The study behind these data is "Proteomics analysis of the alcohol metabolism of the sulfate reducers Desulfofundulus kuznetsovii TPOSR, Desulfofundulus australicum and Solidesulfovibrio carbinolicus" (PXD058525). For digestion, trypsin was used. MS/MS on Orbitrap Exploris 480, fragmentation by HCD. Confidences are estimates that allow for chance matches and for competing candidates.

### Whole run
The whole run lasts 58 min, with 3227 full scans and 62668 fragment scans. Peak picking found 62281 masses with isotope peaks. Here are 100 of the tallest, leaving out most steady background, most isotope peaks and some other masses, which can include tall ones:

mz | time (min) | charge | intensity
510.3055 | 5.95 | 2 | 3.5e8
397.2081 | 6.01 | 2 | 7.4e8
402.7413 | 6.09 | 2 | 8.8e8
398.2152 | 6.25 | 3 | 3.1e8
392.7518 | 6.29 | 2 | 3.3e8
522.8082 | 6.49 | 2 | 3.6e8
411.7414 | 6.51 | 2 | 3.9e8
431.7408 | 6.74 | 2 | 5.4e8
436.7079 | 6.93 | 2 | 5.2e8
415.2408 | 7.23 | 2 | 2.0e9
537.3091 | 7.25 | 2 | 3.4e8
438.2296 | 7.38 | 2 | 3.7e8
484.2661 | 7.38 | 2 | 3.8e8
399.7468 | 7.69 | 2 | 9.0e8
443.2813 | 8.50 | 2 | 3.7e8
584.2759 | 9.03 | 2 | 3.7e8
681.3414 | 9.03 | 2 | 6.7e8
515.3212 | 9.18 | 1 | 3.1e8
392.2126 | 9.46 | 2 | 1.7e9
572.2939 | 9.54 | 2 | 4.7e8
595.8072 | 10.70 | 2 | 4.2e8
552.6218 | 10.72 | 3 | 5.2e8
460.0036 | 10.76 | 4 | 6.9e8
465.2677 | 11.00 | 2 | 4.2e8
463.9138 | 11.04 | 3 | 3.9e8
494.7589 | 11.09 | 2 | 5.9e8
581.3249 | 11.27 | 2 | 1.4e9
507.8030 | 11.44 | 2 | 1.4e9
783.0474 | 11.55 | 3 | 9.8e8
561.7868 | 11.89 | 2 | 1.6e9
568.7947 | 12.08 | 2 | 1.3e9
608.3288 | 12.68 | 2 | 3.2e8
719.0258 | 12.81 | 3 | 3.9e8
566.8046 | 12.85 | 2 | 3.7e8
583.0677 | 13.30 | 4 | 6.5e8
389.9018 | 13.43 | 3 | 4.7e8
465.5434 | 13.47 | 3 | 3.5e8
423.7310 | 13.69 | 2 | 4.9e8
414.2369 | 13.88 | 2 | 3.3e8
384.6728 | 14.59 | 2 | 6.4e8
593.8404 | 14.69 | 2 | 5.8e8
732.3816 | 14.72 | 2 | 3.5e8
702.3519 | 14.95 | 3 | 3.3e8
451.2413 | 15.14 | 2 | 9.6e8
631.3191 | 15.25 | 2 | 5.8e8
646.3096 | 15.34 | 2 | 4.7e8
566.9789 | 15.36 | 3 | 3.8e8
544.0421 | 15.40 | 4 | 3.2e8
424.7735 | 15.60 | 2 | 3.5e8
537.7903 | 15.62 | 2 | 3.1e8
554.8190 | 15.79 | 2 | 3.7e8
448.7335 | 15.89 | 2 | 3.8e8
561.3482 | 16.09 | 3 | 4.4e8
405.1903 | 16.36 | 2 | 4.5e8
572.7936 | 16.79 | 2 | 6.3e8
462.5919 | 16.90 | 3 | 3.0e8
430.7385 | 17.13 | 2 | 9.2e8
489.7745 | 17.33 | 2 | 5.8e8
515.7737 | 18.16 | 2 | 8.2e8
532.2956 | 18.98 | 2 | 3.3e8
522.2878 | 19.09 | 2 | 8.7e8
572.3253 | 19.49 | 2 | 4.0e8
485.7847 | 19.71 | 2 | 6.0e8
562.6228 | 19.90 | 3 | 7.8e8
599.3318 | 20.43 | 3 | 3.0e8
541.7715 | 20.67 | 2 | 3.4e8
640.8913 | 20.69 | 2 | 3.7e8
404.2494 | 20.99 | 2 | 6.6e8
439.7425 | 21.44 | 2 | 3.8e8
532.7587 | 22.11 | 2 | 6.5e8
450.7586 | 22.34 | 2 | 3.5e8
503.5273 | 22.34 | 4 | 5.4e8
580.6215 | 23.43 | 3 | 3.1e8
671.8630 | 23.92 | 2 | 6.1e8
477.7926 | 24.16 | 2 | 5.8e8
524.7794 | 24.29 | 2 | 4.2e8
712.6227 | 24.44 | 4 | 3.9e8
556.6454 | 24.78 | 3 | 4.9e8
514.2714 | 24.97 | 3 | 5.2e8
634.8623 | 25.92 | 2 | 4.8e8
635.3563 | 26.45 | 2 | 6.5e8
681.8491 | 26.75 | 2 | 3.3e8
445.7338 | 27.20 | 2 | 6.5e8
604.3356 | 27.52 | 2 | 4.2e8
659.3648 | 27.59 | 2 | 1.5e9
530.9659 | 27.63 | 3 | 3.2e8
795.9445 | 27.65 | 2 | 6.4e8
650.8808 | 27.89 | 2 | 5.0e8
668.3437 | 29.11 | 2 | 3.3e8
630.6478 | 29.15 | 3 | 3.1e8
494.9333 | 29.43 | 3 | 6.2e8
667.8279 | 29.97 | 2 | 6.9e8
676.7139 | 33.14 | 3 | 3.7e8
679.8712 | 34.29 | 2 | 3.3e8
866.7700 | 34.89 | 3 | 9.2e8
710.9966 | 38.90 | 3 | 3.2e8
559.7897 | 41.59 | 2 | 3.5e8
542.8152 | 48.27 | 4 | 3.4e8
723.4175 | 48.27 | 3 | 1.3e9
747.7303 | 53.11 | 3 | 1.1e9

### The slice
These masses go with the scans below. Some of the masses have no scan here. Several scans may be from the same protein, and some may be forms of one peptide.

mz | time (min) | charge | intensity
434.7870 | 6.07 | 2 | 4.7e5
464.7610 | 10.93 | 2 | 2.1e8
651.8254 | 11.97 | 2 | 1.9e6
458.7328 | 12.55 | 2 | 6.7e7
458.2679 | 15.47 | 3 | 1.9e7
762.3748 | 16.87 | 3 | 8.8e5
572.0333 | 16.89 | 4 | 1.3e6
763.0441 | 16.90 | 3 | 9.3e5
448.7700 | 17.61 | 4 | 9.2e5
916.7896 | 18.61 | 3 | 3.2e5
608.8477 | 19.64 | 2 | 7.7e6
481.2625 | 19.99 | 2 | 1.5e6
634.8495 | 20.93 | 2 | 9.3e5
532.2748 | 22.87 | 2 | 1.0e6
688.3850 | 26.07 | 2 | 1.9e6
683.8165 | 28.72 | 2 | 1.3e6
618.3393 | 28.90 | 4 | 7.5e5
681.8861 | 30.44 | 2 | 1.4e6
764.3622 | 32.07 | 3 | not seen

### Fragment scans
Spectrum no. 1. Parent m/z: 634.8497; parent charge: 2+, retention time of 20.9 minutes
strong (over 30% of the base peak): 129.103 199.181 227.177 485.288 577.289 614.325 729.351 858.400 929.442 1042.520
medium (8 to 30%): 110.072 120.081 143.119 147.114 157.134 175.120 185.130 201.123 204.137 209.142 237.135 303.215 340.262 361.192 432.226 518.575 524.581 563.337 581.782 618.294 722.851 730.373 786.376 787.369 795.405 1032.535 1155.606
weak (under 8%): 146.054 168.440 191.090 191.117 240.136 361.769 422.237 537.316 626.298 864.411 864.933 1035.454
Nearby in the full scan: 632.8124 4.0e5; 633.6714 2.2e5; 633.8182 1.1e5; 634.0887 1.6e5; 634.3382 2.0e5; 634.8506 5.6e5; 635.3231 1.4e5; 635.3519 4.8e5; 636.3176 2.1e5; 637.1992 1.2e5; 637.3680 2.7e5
Fragment matches: 157.134 [internal LA-CO], 175.120 [y1+], 185.130 [internal LA], 199.181 [a2+], 227.177 [b2+], 340.262 [b3+], 485.288 [y4+], 614.325 [y5+], 729.351 [y6+], 858.400 [y7+], 929.442 [y8+], 1042.520 [y9+], 1155.606 [y10+]
Hits:
1) ILLAEDEPVNR - 0.99

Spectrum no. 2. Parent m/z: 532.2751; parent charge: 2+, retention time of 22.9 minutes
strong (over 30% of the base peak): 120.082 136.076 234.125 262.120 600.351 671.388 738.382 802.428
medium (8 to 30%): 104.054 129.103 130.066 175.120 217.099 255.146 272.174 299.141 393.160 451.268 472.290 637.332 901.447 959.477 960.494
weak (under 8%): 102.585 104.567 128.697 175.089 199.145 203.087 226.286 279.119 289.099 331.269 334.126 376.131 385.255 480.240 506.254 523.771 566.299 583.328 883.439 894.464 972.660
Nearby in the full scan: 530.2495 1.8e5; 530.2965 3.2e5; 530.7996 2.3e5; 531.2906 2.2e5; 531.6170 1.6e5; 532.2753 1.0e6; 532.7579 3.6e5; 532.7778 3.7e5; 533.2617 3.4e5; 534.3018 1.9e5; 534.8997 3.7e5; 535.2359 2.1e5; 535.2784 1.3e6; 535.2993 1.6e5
Fragment matches: 104.054 [Imm-M], 120.082 [Imm-F], 175.120 [y1+], 203.087 [internal MA], 234.125 [a2+], 255.146 [y2-NH3+], 262.120 [b2+], 272.174 [y2+], 279.119 [internal FM], 376.131 [b3-NH3+], 385.255 [y3+], 393.160 [b3+], 472.290 [y4+], 583.328 [y5-NH3+], 600.351 [y5+], 671.388 [y6+], 802.428 [y7+]
Hits:
1) NFMAQSLPR - 0.99
Likely also present: YYTADYLR/2 at m/z 532.76, with 451.268 [y3+], 566.299 [y4+], 637.332 [y5+], 738.382 [y6+], 901.447 [y7+]

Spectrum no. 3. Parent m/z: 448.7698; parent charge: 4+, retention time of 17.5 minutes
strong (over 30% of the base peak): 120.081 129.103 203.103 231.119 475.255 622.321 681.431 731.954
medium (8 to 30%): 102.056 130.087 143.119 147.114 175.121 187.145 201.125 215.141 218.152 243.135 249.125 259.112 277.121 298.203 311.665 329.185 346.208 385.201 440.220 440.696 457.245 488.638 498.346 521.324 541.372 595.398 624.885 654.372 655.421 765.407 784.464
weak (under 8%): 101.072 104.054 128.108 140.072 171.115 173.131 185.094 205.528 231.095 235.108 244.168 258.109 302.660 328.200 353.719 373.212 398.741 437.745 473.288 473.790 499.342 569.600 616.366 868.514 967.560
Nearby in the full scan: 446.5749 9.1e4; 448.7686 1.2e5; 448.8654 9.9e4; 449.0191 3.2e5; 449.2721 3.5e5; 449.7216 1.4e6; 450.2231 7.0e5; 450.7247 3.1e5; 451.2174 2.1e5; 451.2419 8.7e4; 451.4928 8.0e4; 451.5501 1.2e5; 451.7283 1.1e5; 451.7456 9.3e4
Fragment matches: 101.072 [Imm-Q], 102.056 [Imm-E], 175.121 [y1+], 203.103 [a2+], 298.203 [y5++], 498.346 [y4+], 521.324 [y14+++], 595.398 [y5+], 616.366 [y11-NH3++], 624.885 [y11++], 681.431 [y12++], 731.954 [y13++]
Hits:
1) TEVTLSRPGQKPPLLR - 0.90

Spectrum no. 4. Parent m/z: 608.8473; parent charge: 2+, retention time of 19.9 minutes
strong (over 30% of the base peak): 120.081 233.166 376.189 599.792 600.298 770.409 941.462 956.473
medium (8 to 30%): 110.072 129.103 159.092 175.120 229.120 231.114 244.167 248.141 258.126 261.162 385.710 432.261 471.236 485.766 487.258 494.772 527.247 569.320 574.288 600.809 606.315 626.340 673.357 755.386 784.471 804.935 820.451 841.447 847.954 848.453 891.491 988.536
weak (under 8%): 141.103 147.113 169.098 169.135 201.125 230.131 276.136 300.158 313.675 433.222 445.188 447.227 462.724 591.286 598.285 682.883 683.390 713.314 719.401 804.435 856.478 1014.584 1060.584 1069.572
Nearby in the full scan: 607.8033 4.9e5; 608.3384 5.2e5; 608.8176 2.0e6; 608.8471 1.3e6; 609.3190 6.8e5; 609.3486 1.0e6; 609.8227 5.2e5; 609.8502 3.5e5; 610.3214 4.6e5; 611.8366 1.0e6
Fragment matches: 120.081 [Imm-F], 175.120 [y1+], 433.222 [b3+], 784.471 [y7+], 856.478 [b7+], 1060.584 [y9+]
Hits:
1) RFEPNLVSVR - 0.90
Likely also present: FLDAPVSGGEPK/2 at m/z 608.82, with 147.113 [y1+], 244.167 [y2+], 261.162 [b2+], 376.189 [b3+], 447.227 [b4+], 574.288 [y6+], 673.357 [y7+], 770.409 [y8+], 841.447 [y9+], 956.473 [y10+]

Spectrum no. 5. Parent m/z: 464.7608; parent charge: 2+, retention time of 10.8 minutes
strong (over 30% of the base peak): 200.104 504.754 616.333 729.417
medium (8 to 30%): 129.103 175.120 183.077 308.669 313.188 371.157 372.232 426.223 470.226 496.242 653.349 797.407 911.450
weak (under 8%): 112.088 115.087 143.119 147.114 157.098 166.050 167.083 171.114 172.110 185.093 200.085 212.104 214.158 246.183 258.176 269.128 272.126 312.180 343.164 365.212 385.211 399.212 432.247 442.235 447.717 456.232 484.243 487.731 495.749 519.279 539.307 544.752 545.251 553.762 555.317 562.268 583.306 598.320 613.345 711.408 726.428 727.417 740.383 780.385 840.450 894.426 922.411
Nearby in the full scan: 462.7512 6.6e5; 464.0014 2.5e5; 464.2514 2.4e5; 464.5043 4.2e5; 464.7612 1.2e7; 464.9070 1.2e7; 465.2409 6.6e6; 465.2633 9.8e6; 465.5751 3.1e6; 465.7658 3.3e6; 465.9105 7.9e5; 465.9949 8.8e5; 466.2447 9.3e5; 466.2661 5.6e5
Fragment matches: 129.103 [y1-H2O+], 147.114 [y1+], 157.098 [internal PS-CO], 167.083 [internal PS-H2O], 172.110 [a2+], 183.077 [b2-NH3+], 185.093 [internal PS], 200.104 [b2+], 246.183 [y2+], 308.669 [y6++], 313.188 [b3+], 365.212 [y7++], 371.157 [internal PSGE], 432.247 [y4+], 470.226 [internal PSGEV], 519.279 [y5+], 598.320 [y6-H2O+], 616.333 [y6+], 711.408 [y7-H2O+], 729.417 [y7+], 840.450 [y8-NH3+]
Hits:
1) AQLPSGEVK - 0.99
Likely also present: IGVDPNGSNINHR/3 at m/z 464.91, with 171.114 [b2+], 175.120 [y1+], 312.180 [y2+], 385.211 [b4+], 426.223 [y3+], 539.307 [y4+], 653.349 [y5+], 740.383 [y6+], 797.407 [y7+], 911.450 [y8+]

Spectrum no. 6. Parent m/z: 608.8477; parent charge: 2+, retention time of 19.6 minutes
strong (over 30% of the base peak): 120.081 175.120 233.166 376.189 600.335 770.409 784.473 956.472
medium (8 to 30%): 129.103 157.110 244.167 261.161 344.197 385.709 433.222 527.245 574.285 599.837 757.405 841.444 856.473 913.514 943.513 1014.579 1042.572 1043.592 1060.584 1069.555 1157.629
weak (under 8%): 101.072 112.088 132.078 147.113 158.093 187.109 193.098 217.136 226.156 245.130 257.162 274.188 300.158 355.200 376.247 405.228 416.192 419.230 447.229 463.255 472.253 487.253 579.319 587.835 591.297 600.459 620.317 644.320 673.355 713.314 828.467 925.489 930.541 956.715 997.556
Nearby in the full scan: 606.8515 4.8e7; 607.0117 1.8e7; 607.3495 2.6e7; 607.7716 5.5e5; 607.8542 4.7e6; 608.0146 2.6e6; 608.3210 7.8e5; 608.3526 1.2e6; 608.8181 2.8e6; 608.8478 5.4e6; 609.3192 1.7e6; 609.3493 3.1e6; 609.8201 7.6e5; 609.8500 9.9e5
Same precursor as scan 4 and at about the same time. The peaks in common include scan 4's b3+, b7+, y1+, y7+ and y9+.
Fragment matches: 112.088 [Imm-R-NH3], 120.081 [Imm-F], 157.110 [y1-H2O+], 158.093 [y1-NH3+], 175.120 [y1+], 187.109 [internal VS], 257.162 [y2-NH3+], 274.188 [y2+], 344.197 [y3-NH3+], 405.228 [a3+], 416.192 [b3-NH3+], 433.222 [b3+], 463.255 [b8-H2O++], 472.253 [b8++], 599.837 [parent-H2O++], 600.335 [parent-NH3++], 644.320 [b5+], 757.405 [b6+], 784.473 [y7+], 856.473 [b7+], 913.514 [y8+], 925.489 [b8-H2O+], 943.513 [b8+], 1014.579 [a9+], 1042.572 [b9+], 1060.584 [y9+]
Hits:
1) RFEPNLVSVR - 0.99
Likely also present: FLDAPVSGGEPK/2 at m/z 608.82, with 147.113 [y1+], 244.167 [y2+], 261.161 [b2+], 376.189 [b3+], 447.229 [b4+], 487.253 [y5+], 574.285 [y6+], 673.355 [y7+], 770.409 [y8+], 841.444 [y9+], 956.472 [y10+], 1069.555 [y11+]

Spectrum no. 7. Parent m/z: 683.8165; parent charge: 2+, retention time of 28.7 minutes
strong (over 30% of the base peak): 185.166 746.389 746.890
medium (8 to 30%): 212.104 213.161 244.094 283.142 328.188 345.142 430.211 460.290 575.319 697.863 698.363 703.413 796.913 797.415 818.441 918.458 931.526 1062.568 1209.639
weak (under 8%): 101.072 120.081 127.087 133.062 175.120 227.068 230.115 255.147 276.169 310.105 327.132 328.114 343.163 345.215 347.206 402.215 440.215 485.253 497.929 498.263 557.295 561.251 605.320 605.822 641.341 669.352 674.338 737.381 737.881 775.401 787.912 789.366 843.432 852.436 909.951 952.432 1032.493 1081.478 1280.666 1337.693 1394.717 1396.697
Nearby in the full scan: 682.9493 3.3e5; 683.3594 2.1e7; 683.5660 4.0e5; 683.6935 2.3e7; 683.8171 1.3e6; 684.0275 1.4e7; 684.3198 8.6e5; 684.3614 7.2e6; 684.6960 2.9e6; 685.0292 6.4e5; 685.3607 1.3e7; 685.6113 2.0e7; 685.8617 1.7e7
Fragment matches: 175.120 [y1+], 674.338 [y6+], 789.366 [y7+], 952.432 [y8+], 1081.478 [y9+]
Hits:
1) VWEYDANGWAR - 0.90
Likely also present: LVDQTPGGAFMLDKDLATR/3 at m/z 683.36, with 213.161 [b2+], 276.169 [y2+], 328.188 [b3+], 347.206 [y3+], 460.290 [y4+], 557.295 [b5+], 575.319 [y5+], 703.413 [y6+], 818.441 [y7+], 931.526 [y8+], 1062.568 [y9+], 1209.639 [y10+], 1280.666 [y11+], 1337.693 [y12+], 1394.717 [y13+]

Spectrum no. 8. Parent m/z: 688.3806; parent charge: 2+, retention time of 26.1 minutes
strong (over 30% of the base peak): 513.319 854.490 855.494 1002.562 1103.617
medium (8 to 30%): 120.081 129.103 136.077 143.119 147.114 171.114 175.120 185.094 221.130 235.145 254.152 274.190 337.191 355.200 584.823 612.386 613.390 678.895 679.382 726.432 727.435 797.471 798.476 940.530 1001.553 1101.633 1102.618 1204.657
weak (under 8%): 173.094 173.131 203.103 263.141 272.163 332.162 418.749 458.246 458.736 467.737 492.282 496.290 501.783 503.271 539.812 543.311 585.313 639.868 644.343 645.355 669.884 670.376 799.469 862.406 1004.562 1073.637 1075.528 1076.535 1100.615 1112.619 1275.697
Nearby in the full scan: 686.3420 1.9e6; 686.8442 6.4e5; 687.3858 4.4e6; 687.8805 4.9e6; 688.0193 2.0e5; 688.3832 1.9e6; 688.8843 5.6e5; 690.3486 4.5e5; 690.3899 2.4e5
Fragment matches: -
Hits: not identified

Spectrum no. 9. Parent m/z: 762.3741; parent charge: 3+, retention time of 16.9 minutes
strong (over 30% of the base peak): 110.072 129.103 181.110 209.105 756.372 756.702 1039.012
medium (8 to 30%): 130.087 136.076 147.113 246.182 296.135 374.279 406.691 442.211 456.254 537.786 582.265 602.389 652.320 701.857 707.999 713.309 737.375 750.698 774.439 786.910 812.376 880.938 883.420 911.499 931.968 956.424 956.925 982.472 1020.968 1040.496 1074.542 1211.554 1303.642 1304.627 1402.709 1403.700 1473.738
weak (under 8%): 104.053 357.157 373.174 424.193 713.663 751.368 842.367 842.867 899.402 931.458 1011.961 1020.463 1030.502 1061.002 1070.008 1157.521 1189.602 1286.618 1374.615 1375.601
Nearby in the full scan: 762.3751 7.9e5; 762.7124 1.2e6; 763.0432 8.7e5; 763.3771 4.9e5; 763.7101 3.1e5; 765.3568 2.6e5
Fragment matches: 104.053 [Imm-M], 110.072 [Imm-H], 129.103 [y1-H2O+], 130.087 [y1-NH3+], 136.076 [Imm-Y], 147.113 [y1+], 181.110 [a2+], 209.105 [b2+], 246.182 [y2+], 296.135 [b3+], 357.157 [b7++], 374.279 [y3+], 406.691 [b8++], 424.193 [b4+], 442.211 [b9++], 456.254 [y8++], 537.786 [y9++], 582.265 [b6+], 602.389 [y5+], 652.320 [y11++], 701.857 [y12++], 713.309 [b7+], 737.375 [y13++], 756.372 [parent-H2O+++], 756.702 [parent-NH3+++], 774.439 [y7+], 786.910 [y14++], 812.376 [b8+], 842.367 [b16++], 842.867 [b16++ isotope], 880.938 [y16++], 883.420 [b9+], 911.499 [y8+], 931.458 [y17++], 931.968 [y17++ isotope], 956.424 [b18++], 956.925 [b18++ isotope], 982.472 [b10+], 1011.961 [b19-NH3++], 1020.463 [b19++], 1020.968 [b19++ isotope], 1030.502 [y19-NH3++], 1039.012 [y19++], 1061.002 [b20-H2O++], 1070.008 [b20++], 1074.542 [y20++], 1189.602 [y10+], 1211.554 [b12+], 1286.618 [y11-NH3+], 1303.642 [y11+], 1374.615 [b13+], 1402.709 [y12+], 1473.738 [y13+]
Hits:
1) HASQTGMVAVNDYHGDLDKVK - 0.99

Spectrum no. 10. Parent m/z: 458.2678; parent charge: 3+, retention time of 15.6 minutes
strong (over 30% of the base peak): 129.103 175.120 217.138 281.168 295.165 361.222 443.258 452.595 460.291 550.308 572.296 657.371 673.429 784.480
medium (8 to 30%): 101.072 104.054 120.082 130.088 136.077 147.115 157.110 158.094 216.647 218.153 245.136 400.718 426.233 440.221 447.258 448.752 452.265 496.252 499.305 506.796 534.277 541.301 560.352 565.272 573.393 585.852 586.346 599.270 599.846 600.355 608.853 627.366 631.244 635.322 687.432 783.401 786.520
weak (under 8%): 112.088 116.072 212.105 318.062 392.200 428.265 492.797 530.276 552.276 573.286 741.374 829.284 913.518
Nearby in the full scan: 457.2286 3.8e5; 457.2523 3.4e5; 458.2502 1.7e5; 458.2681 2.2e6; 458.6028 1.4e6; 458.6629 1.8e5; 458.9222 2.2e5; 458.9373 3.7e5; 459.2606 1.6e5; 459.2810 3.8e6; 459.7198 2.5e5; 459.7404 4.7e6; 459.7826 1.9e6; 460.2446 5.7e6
Compared with scan 6, this peptide measures about 156.10 Da heavier. The peaks in common include scan 6's y1+ and y7+. Shifted by that mass, divided by the ion's charge: that scan's b6+ to 913.518 (b7+ here), b8++ to 550.308 (b9++ here).
Fragment matches: 112.088 [Imm-R-NH3], 120.082 [Imm-F], 157.110 [b2++], 158.094 [y1-NH3+], 175.120 [y1+], 212.105 [internal PN], 295.165 [b4++], 361.222 [y3+], 392.200 [b6-NH3++], 400.718 [b6++], 443.258 [b3-NH3+], 448.752 [y8-NH3++], 452.265 [parent-H2O+++], 452.595 [parent-NH3+++], 460.291 [y4+], 506.796 [b8++], 530.276 [internal RFEP], 541.301 [b9-H2O++], 550.308 [b9++], 572.296 [b4-NH3+], 599.846 [b10++], 608.853 [y10++], 687.432 [y6+], 783.401 [b6-NH3+], 784.480 [y7+], 913.518 [b7+]
Hits:
1) RRFEPNLVSVR - 0.99

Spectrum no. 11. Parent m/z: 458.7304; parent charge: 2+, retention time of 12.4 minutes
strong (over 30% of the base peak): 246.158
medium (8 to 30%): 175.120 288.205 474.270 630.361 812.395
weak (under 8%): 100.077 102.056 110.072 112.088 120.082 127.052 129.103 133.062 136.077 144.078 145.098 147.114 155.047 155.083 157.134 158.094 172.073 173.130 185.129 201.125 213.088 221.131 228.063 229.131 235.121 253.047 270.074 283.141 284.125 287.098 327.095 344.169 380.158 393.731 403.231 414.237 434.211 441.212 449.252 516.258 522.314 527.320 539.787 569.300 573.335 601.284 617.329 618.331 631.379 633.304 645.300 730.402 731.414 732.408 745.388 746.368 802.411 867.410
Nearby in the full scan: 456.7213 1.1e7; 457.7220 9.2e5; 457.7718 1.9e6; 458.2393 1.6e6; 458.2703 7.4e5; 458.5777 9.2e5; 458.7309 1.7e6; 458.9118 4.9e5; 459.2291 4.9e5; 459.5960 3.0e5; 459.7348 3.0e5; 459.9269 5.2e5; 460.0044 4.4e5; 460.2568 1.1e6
Fragment matches: 112.088 [Imm-R-NH3], 144.078 [a2+], 155.047 [b2-NH3+], 158.094 [y1-NH3+], 172.073 [b2+], 175.120 [y1+], 270.074 [b3-NH3+], 287.098 [b3+], 288.205 [y2+], 327.095 [b4-NH3+], 403.231 [y3+], 474.270 [y4+], 573.335 [y5+], 630.361 [y6+], 745.388 [y7+], 802.411 [y8+]
Hits:
1) NGDGVADLR - 0.99

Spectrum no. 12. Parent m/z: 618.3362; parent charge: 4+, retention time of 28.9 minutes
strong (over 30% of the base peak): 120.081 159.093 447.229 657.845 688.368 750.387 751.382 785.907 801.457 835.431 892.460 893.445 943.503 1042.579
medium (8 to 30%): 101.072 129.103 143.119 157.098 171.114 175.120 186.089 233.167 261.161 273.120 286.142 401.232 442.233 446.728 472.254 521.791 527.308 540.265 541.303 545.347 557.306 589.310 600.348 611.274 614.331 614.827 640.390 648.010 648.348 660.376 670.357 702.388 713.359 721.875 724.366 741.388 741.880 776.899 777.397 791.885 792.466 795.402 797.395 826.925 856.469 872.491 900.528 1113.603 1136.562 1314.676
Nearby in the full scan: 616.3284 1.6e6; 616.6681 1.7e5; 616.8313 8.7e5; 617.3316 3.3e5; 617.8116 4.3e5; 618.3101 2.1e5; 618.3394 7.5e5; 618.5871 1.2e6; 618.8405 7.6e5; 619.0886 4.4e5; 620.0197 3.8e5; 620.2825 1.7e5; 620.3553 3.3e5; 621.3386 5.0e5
Fragment matches: 101.072 [Imm-Q], 120.081 [Imm-F], 129.103 [a2+], 143.119 [internal VA-CO], 157.098 [b2+], 171.114 [internal VA], 175.120 [y1+], 186.089 [internal GQ], 233.167 [internal FL-CO], 261.161 [internal FL], 273.120 [internal GQS], 286.142 [internal VGE], 442.233 [b5+], 472.254 [y8++], 521.791 [y9++], 527.308 [y4+], 541.303 [b6+], 557.306 [y10++], 614.331 [y11++], 614.827 [y11++ isotope], 640.390 [y5+], 657.845 [y12++], 660.376 [a7+], 670.357 [b7-H2O+], 688.368 [b7+], 713.359 [y13-NH3++], 721.875 [y13++], 741.388 [y14-H2O++], 741.880 [y14-NH3++], 750.387 [y14++], 776.899 [y15-H2O++], 777.397 [y15-NH3++], 785.907 [y15++], 801.457 [b8+], 826.925 [y16-NH3++], 835.431 [y16++], 856.469 [y7+], 900.528 [b9+], 943.503 [y8+], 1042.579 [y9+], 1113.603 [y10+], 1314.676 [y12+]
Hits:
1) VGVGEVFLVAGQSNAVSTDLSHKR - 0.99

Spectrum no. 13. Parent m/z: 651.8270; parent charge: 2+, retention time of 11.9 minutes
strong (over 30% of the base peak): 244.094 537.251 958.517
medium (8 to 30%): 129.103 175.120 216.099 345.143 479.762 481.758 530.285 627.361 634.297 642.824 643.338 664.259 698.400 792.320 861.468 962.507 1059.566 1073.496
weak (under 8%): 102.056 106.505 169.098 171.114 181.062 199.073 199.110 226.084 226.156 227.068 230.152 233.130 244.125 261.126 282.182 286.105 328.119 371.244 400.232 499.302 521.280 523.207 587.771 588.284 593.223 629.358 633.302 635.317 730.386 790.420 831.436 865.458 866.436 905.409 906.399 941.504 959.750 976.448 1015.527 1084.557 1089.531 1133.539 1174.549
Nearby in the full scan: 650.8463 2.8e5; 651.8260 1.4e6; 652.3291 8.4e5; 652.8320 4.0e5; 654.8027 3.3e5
Fragment matches: 102.056 [Imm-E], 171.114 [internal TP-CO], 175.120 [y1+], 199.110 [internal TP], 216.099 [a2+], 226.084 [b2-H2O+], 227.068 [b2-NH3+], 233.130 [internal PY-CO], 244.094 [b2+], 261.126 [internal PY], 328.119 [b3-NH3+], 345.143 [b3+], 371.244 [y3+], 479.762 [y8++], 499.302 [y4+], 521.280 [y9-H2O++], 530.285 [y9++], 588.284 [internal PYAQQ], 627.361 [y5+], 642.824 [parent-H2O++], 698.400 [y6+], 861.468 [y7+], 958.517 [y8+], 1059.566 [y9+]
Hits:
1) NETPYAQQPVR - 0.99

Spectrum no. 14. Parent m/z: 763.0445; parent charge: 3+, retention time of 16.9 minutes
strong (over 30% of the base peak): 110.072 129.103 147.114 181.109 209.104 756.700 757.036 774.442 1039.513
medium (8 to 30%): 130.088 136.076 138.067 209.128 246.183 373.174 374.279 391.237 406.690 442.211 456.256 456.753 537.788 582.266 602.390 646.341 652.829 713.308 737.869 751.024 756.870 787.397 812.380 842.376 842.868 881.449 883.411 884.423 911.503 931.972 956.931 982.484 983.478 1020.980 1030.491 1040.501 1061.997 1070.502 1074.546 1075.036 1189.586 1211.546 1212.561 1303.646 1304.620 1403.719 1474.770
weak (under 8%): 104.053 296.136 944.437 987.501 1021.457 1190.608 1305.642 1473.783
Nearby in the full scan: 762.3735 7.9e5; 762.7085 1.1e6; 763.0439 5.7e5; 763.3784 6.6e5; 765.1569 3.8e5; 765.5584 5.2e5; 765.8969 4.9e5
Fragment matches: 104.053 [Imm-M], 110.072 [Imm-H], 129.103 [y1-H2O+], 130.088 [y1-NH3+], 136.076 [Imm-Y], 147.114 [y1+], 181.109 [a2+], 209.104 [b2+], 246.183 [y2+], 296.136 [b3+], 374.279 [y3+], 406.690 [b8++], 442.211 [b9++], 456.256 [y8++], 537.788 [y9++], 582.266 [b6+], 602.390 [y5+], 713.308 [b7+], 737.869 [y13++], 756.700 [parent-H2O+++], 757.036 [parent-NH3+++], 774.442 [y7+], 787.397 [y14++], 812.380 [b8+], 842.868 [b16++], 883.411 [b9+], 911.503 [y8+], 931.972 [y17++], 956.931 [b18++], 982.484 [b10+], 1020.980 [b19++], 1030.491 [y19-H2O++], 1039.513 [y19++], 1061.997 [b20-NH3++], 1070.502 [b20++], 1075.036 [y20++], 1189.586 [y10+], 1304.620 [y11+]
Hits:
1) HASQTGMVAVN(deam)DYHGDLDKVK selected as M+1 - 0.80
2) HASQTGMVAVNDYHGDLDKVK selected as M+2 - 0.05
Deamidation and a 13C precursor both add about 1 Da.

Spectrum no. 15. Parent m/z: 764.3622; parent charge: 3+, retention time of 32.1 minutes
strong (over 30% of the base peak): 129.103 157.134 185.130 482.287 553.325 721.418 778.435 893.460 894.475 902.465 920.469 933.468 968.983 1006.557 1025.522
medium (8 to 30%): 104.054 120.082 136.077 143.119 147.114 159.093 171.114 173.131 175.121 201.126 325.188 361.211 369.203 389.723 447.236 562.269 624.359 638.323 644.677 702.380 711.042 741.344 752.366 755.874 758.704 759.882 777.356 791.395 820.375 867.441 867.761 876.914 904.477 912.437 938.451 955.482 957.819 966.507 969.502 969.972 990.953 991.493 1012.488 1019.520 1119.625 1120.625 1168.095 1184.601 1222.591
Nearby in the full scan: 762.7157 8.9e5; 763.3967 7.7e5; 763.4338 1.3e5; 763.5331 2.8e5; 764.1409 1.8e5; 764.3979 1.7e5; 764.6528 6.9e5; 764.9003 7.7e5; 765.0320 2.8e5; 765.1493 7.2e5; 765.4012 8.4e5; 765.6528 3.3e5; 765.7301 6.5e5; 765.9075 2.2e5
Fragment matches: 104.054 [Imm-M], 120.082 [Imm-F], 129.103 [y1-H2O+], 143.119 [a2+], 147.114 [y1+], 159.093 [Imm-W], 171.114 [b2+], 562.269 [b10++], 638.323 [y5+], 752.366 [y6+], 938.451 [y7+], 1222.591 [b11+]
Hits:
1) AVLWHQGESDVMWNFSQEK - 0.90
Likely also present: ALLSAMTGAMAHRGPDGEGLLIDGPAALGHR/4 at m/z 764.65, with 175.121 [y1+], 185.130 [b2+], 369.203 [y3+], 482.287 [y4+], 553.325 [y5+], 721.418 [y7+], 778.435 [y8+], 1006.557 [y10+]

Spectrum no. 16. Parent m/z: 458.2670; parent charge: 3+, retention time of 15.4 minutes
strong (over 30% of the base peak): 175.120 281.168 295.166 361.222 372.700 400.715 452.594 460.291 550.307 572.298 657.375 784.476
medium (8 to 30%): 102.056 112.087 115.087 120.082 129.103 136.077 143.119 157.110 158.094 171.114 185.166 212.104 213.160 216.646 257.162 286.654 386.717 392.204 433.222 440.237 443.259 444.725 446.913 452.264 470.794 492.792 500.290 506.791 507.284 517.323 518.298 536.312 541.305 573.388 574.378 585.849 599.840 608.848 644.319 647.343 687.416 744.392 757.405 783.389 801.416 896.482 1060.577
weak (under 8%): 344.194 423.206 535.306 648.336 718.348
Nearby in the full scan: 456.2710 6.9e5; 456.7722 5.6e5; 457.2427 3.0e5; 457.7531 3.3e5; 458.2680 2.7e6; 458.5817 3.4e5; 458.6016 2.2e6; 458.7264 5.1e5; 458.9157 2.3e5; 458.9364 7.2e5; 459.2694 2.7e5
Same precursor as scan 10 and at about the same time. The peaks in common include scan 10's b9++, b10++, y1+, y3+, y4+, y6+, y7+ and y10++.
Fragment matches: 102.056 [Imm-E], 112.087 [Imm-R-NH3], 120.082 [Imm-F], 157.110 [b2++], 158.094 [y1-NH3+], 175.120 [y1+], 185.166 [internal LV-CO], 212.104 [internal PN], 213.160 [internal LV], 257.162 [y2-NH3+], 286.654 [b4-NH3++], 295.166 [b4++], 344.194 [y3-NH3+], 361.222 [y3+], 392.204 [b6-NH3++], 400.715 [b6++], 433.222 [internal RFE], 452.264 [parent-H2O+++], 452.594 [parent-NH3+++], 460.291 [y4+], 506.791 [b8++], 541.305 [b9-H2O++], 550.307 [b9++], 572.298 [b4-NH3+], 599.840 [b10++], 608.848 [y10++], 687.416 [y6+], 783.389 [b6-NH3+], 784.476 [y7+], 896.482 [b7-NH3+], 1060.577 [y9+]
Hits:
1) RRFEPNLVSVR - 0.99
Likely also present: LGPEEITR/2 at m/z 457.75, with 171.114 [b2+], 518.298 [y4+], 647.343 [y5+], 744.392 [y6+], 801.416 [y7+]

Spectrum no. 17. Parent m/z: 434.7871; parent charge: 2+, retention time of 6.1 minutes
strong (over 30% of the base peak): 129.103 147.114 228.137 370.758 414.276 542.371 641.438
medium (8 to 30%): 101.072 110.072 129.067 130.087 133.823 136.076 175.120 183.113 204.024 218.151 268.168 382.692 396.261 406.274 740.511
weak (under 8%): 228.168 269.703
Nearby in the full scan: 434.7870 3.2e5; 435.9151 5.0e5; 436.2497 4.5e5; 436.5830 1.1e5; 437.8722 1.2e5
Fragment matches: 101.072 [a2+], 129.067 [b2+], 129.103 [y1-H2O+], 130.087 [y1-NH3+], 147.114 [y1+], 218.151 [y2+], 228.137 [b3+], 268.168 [b6-NH3++], 370.758 [y7++], 406.274 [y8++], 414.276 [y4+], 542.371 [y5+], 641.438 [y6+], 740.511 [y7+]
Hits:
1) GAVVKPVAK - 0.99

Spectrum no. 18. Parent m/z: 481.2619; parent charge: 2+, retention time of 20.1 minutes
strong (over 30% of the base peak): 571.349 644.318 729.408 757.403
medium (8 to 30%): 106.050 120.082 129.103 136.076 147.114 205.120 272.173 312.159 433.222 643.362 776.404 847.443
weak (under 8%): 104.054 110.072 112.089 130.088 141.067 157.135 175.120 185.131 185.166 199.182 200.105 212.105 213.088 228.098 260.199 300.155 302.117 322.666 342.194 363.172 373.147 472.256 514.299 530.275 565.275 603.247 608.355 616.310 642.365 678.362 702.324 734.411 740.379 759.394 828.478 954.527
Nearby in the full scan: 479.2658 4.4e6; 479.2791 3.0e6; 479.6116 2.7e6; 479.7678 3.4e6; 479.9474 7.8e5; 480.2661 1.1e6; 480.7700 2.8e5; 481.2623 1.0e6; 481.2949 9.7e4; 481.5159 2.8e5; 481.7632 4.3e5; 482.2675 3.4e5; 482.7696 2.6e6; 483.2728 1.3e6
Relative to scan 6, this peptide measures about 255.17 Da lighter. Shared peaks include that scan's b3+, b5+ and b6+.
Fragment matches: 106.050 [y1+], 112.089 [Imm-R-NH3], 120.082 [Imm-F], 205.120 [y2+], 212.105 [internal PN], 322.666 [b5++], 433.222 [b3+], 472.256 [parent-H2O++], 530.275 [b4+], 644.318 [b5+], 729.408 [a6+], 740.379 [b6-NH3+], 757.403 [b6+]
Hits:
1) RFEPNLVS - 0.95

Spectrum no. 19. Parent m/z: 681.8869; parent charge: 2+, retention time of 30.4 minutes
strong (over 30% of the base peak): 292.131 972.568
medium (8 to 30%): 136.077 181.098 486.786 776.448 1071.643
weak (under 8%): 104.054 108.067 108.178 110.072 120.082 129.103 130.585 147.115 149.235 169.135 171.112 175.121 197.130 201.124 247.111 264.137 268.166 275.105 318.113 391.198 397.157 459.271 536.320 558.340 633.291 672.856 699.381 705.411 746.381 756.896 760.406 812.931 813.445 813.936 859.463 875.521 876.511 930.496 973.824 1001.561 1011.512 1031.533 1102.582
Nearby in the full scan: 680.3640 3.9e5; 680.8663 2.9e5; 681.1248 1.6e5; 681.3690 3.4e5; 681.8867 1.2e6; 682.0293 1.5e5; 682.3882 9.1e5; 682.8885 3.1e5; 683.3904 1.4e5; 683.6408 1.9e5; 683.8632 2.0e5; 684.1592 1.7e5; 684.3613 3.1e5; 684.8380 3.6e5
Fragment matches: 120.082 [Imm-F], 136.077 [Imm-Y], 169.135 [internal VP-CO], 171.112 [internal VA], 175.121 [y1+], 197.130 [internal VP], 264.137 [a2+], 268.166 [internal PVA], 275.105 [b2-NH3+], 292.131 [b2+], 391.198 [b3+], 459.271 [y4+], 486.786 [y9++], 536.320 [y10++], 558.340 [y5+], 705.411 [y6+], 776.448 [y7+], 875.521 [y8+], 972.568 [y9+], 1071.643 [y10+]
Hits:
1) YQVPVAFVNVAR - 0.99

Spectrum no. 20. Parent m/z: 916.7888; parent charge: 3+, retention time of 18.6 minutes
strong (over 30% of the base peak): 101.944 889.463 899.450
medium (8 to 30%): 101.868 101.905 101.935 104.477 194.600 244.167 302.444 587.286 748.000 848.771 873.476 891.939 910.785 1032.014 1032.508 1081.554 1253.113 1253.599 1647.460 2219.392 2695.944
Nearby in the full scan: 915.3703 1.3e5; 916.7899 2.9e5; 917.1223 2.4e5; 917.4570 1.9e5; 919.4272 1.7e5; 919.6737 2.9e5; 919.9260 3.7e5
Fragment matches: -
Hits: unassigned

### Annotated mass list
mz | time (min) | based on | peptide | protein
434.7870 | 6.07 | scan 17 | GAVVKPVAK | rpmB
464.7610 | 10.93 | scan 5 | AQLPSGEVK | rpmB
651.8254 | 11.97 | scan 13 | NETPYAQQPVR | Sialate O-acetylesterase domain-containing protein (A0A4P6HQL5)
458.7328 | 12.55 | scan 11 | NGDGVADLR | Sialate O-acetylesterase domain-containing protein (A0A4P6HQL5)
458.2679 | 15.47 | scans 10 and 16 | RRFEPNLVSVR | rpmB
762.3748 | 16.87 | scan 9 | HASQTGMVAVNDYHGDLDKVK | Sialate O-acetylesterase domain-containing protein (A0A4P6HQL5)
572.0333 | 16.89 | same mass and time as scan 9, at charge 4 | HASQTGMVAVNDYHGDLDKVK | Sialate O-acetylesterase domain-containing protein (A0A4P6HQL5)
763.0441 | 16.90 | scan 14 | HASQTGMVAVN(deam)DYHGDLDKVK selected as M+1 (uncertain) | Sialate O-acetylesterase domain-containing protein (A0A4P6HQL5)
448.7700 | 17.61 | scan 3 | TEVTLSRPGQKPPLLR | Sialate O-acetylesterase domain-containing protein (A0A4P6HQL5)
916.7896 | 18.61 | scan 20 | unlabelled | -
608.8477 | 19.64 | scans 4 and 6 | RFEPNLVSVR | rpmB
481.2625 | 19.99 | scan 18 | RFEPNLVS | rpmB
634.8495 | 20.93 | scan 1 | ILLAEDEPVNR | histidine kinase (A0A4P6HUV4)
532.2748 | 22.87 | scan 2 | NFMAQSLPR | histidine kinase (A0A4P6HUV4)
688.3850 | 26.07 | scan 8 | unlabelled | -
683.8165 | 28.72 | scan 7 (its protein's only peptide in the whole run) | VWEYDANGWAR | SH3 domain-containing protein (A0A4P6HJL8) (rests on one peptide)
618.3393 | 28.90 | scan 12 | VGVGEVFLVAGQSNAVSTDLSHKR | Sialate O-acetylesterase domain-containing protein (A0A4P6HQL5)
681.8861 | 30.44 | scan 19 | YQVPVAFVNVAR | Sialate O-acetylesterase domain-containing protein (A0A4P6HQL5)
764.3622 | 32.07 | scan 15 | AVLWHQGESDVMWNFSQEK | Sialate O-acetylesterase domain-containing protein (A0A4P6HQL5)

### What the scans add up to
- Scans 1 and 2: 2 peptides of histidine kinase (C3Y92_19400, A0A4P6HUV4, Solidesulfovibrio carbinolicus). These scans cover residues 277-285 and 461-471 of its 581 residues.
- Scans 3, 9, 11, 12, 13, 14, 15 and 19: 7 peptides of Sialate O-acetylesterase domain-containing protein (C3Y92_20290, A0A4P6HQL5, Solidesulfovibrio carbinolicus). These scans cover residues 49-57, 67-82, 121-165, 202-213, 243-261 and 291-301 of its 365 residues.
- Scans 4, 5, 6, 10, 16, 17 and 18: 5 peptides of Large ribosomal subunit protein bL28 (rpmB, A0A4V0YQG4, Solidesulfovibrio carbinolicus). These scans cover residues 27-46 and 58-66 of its 68 residues.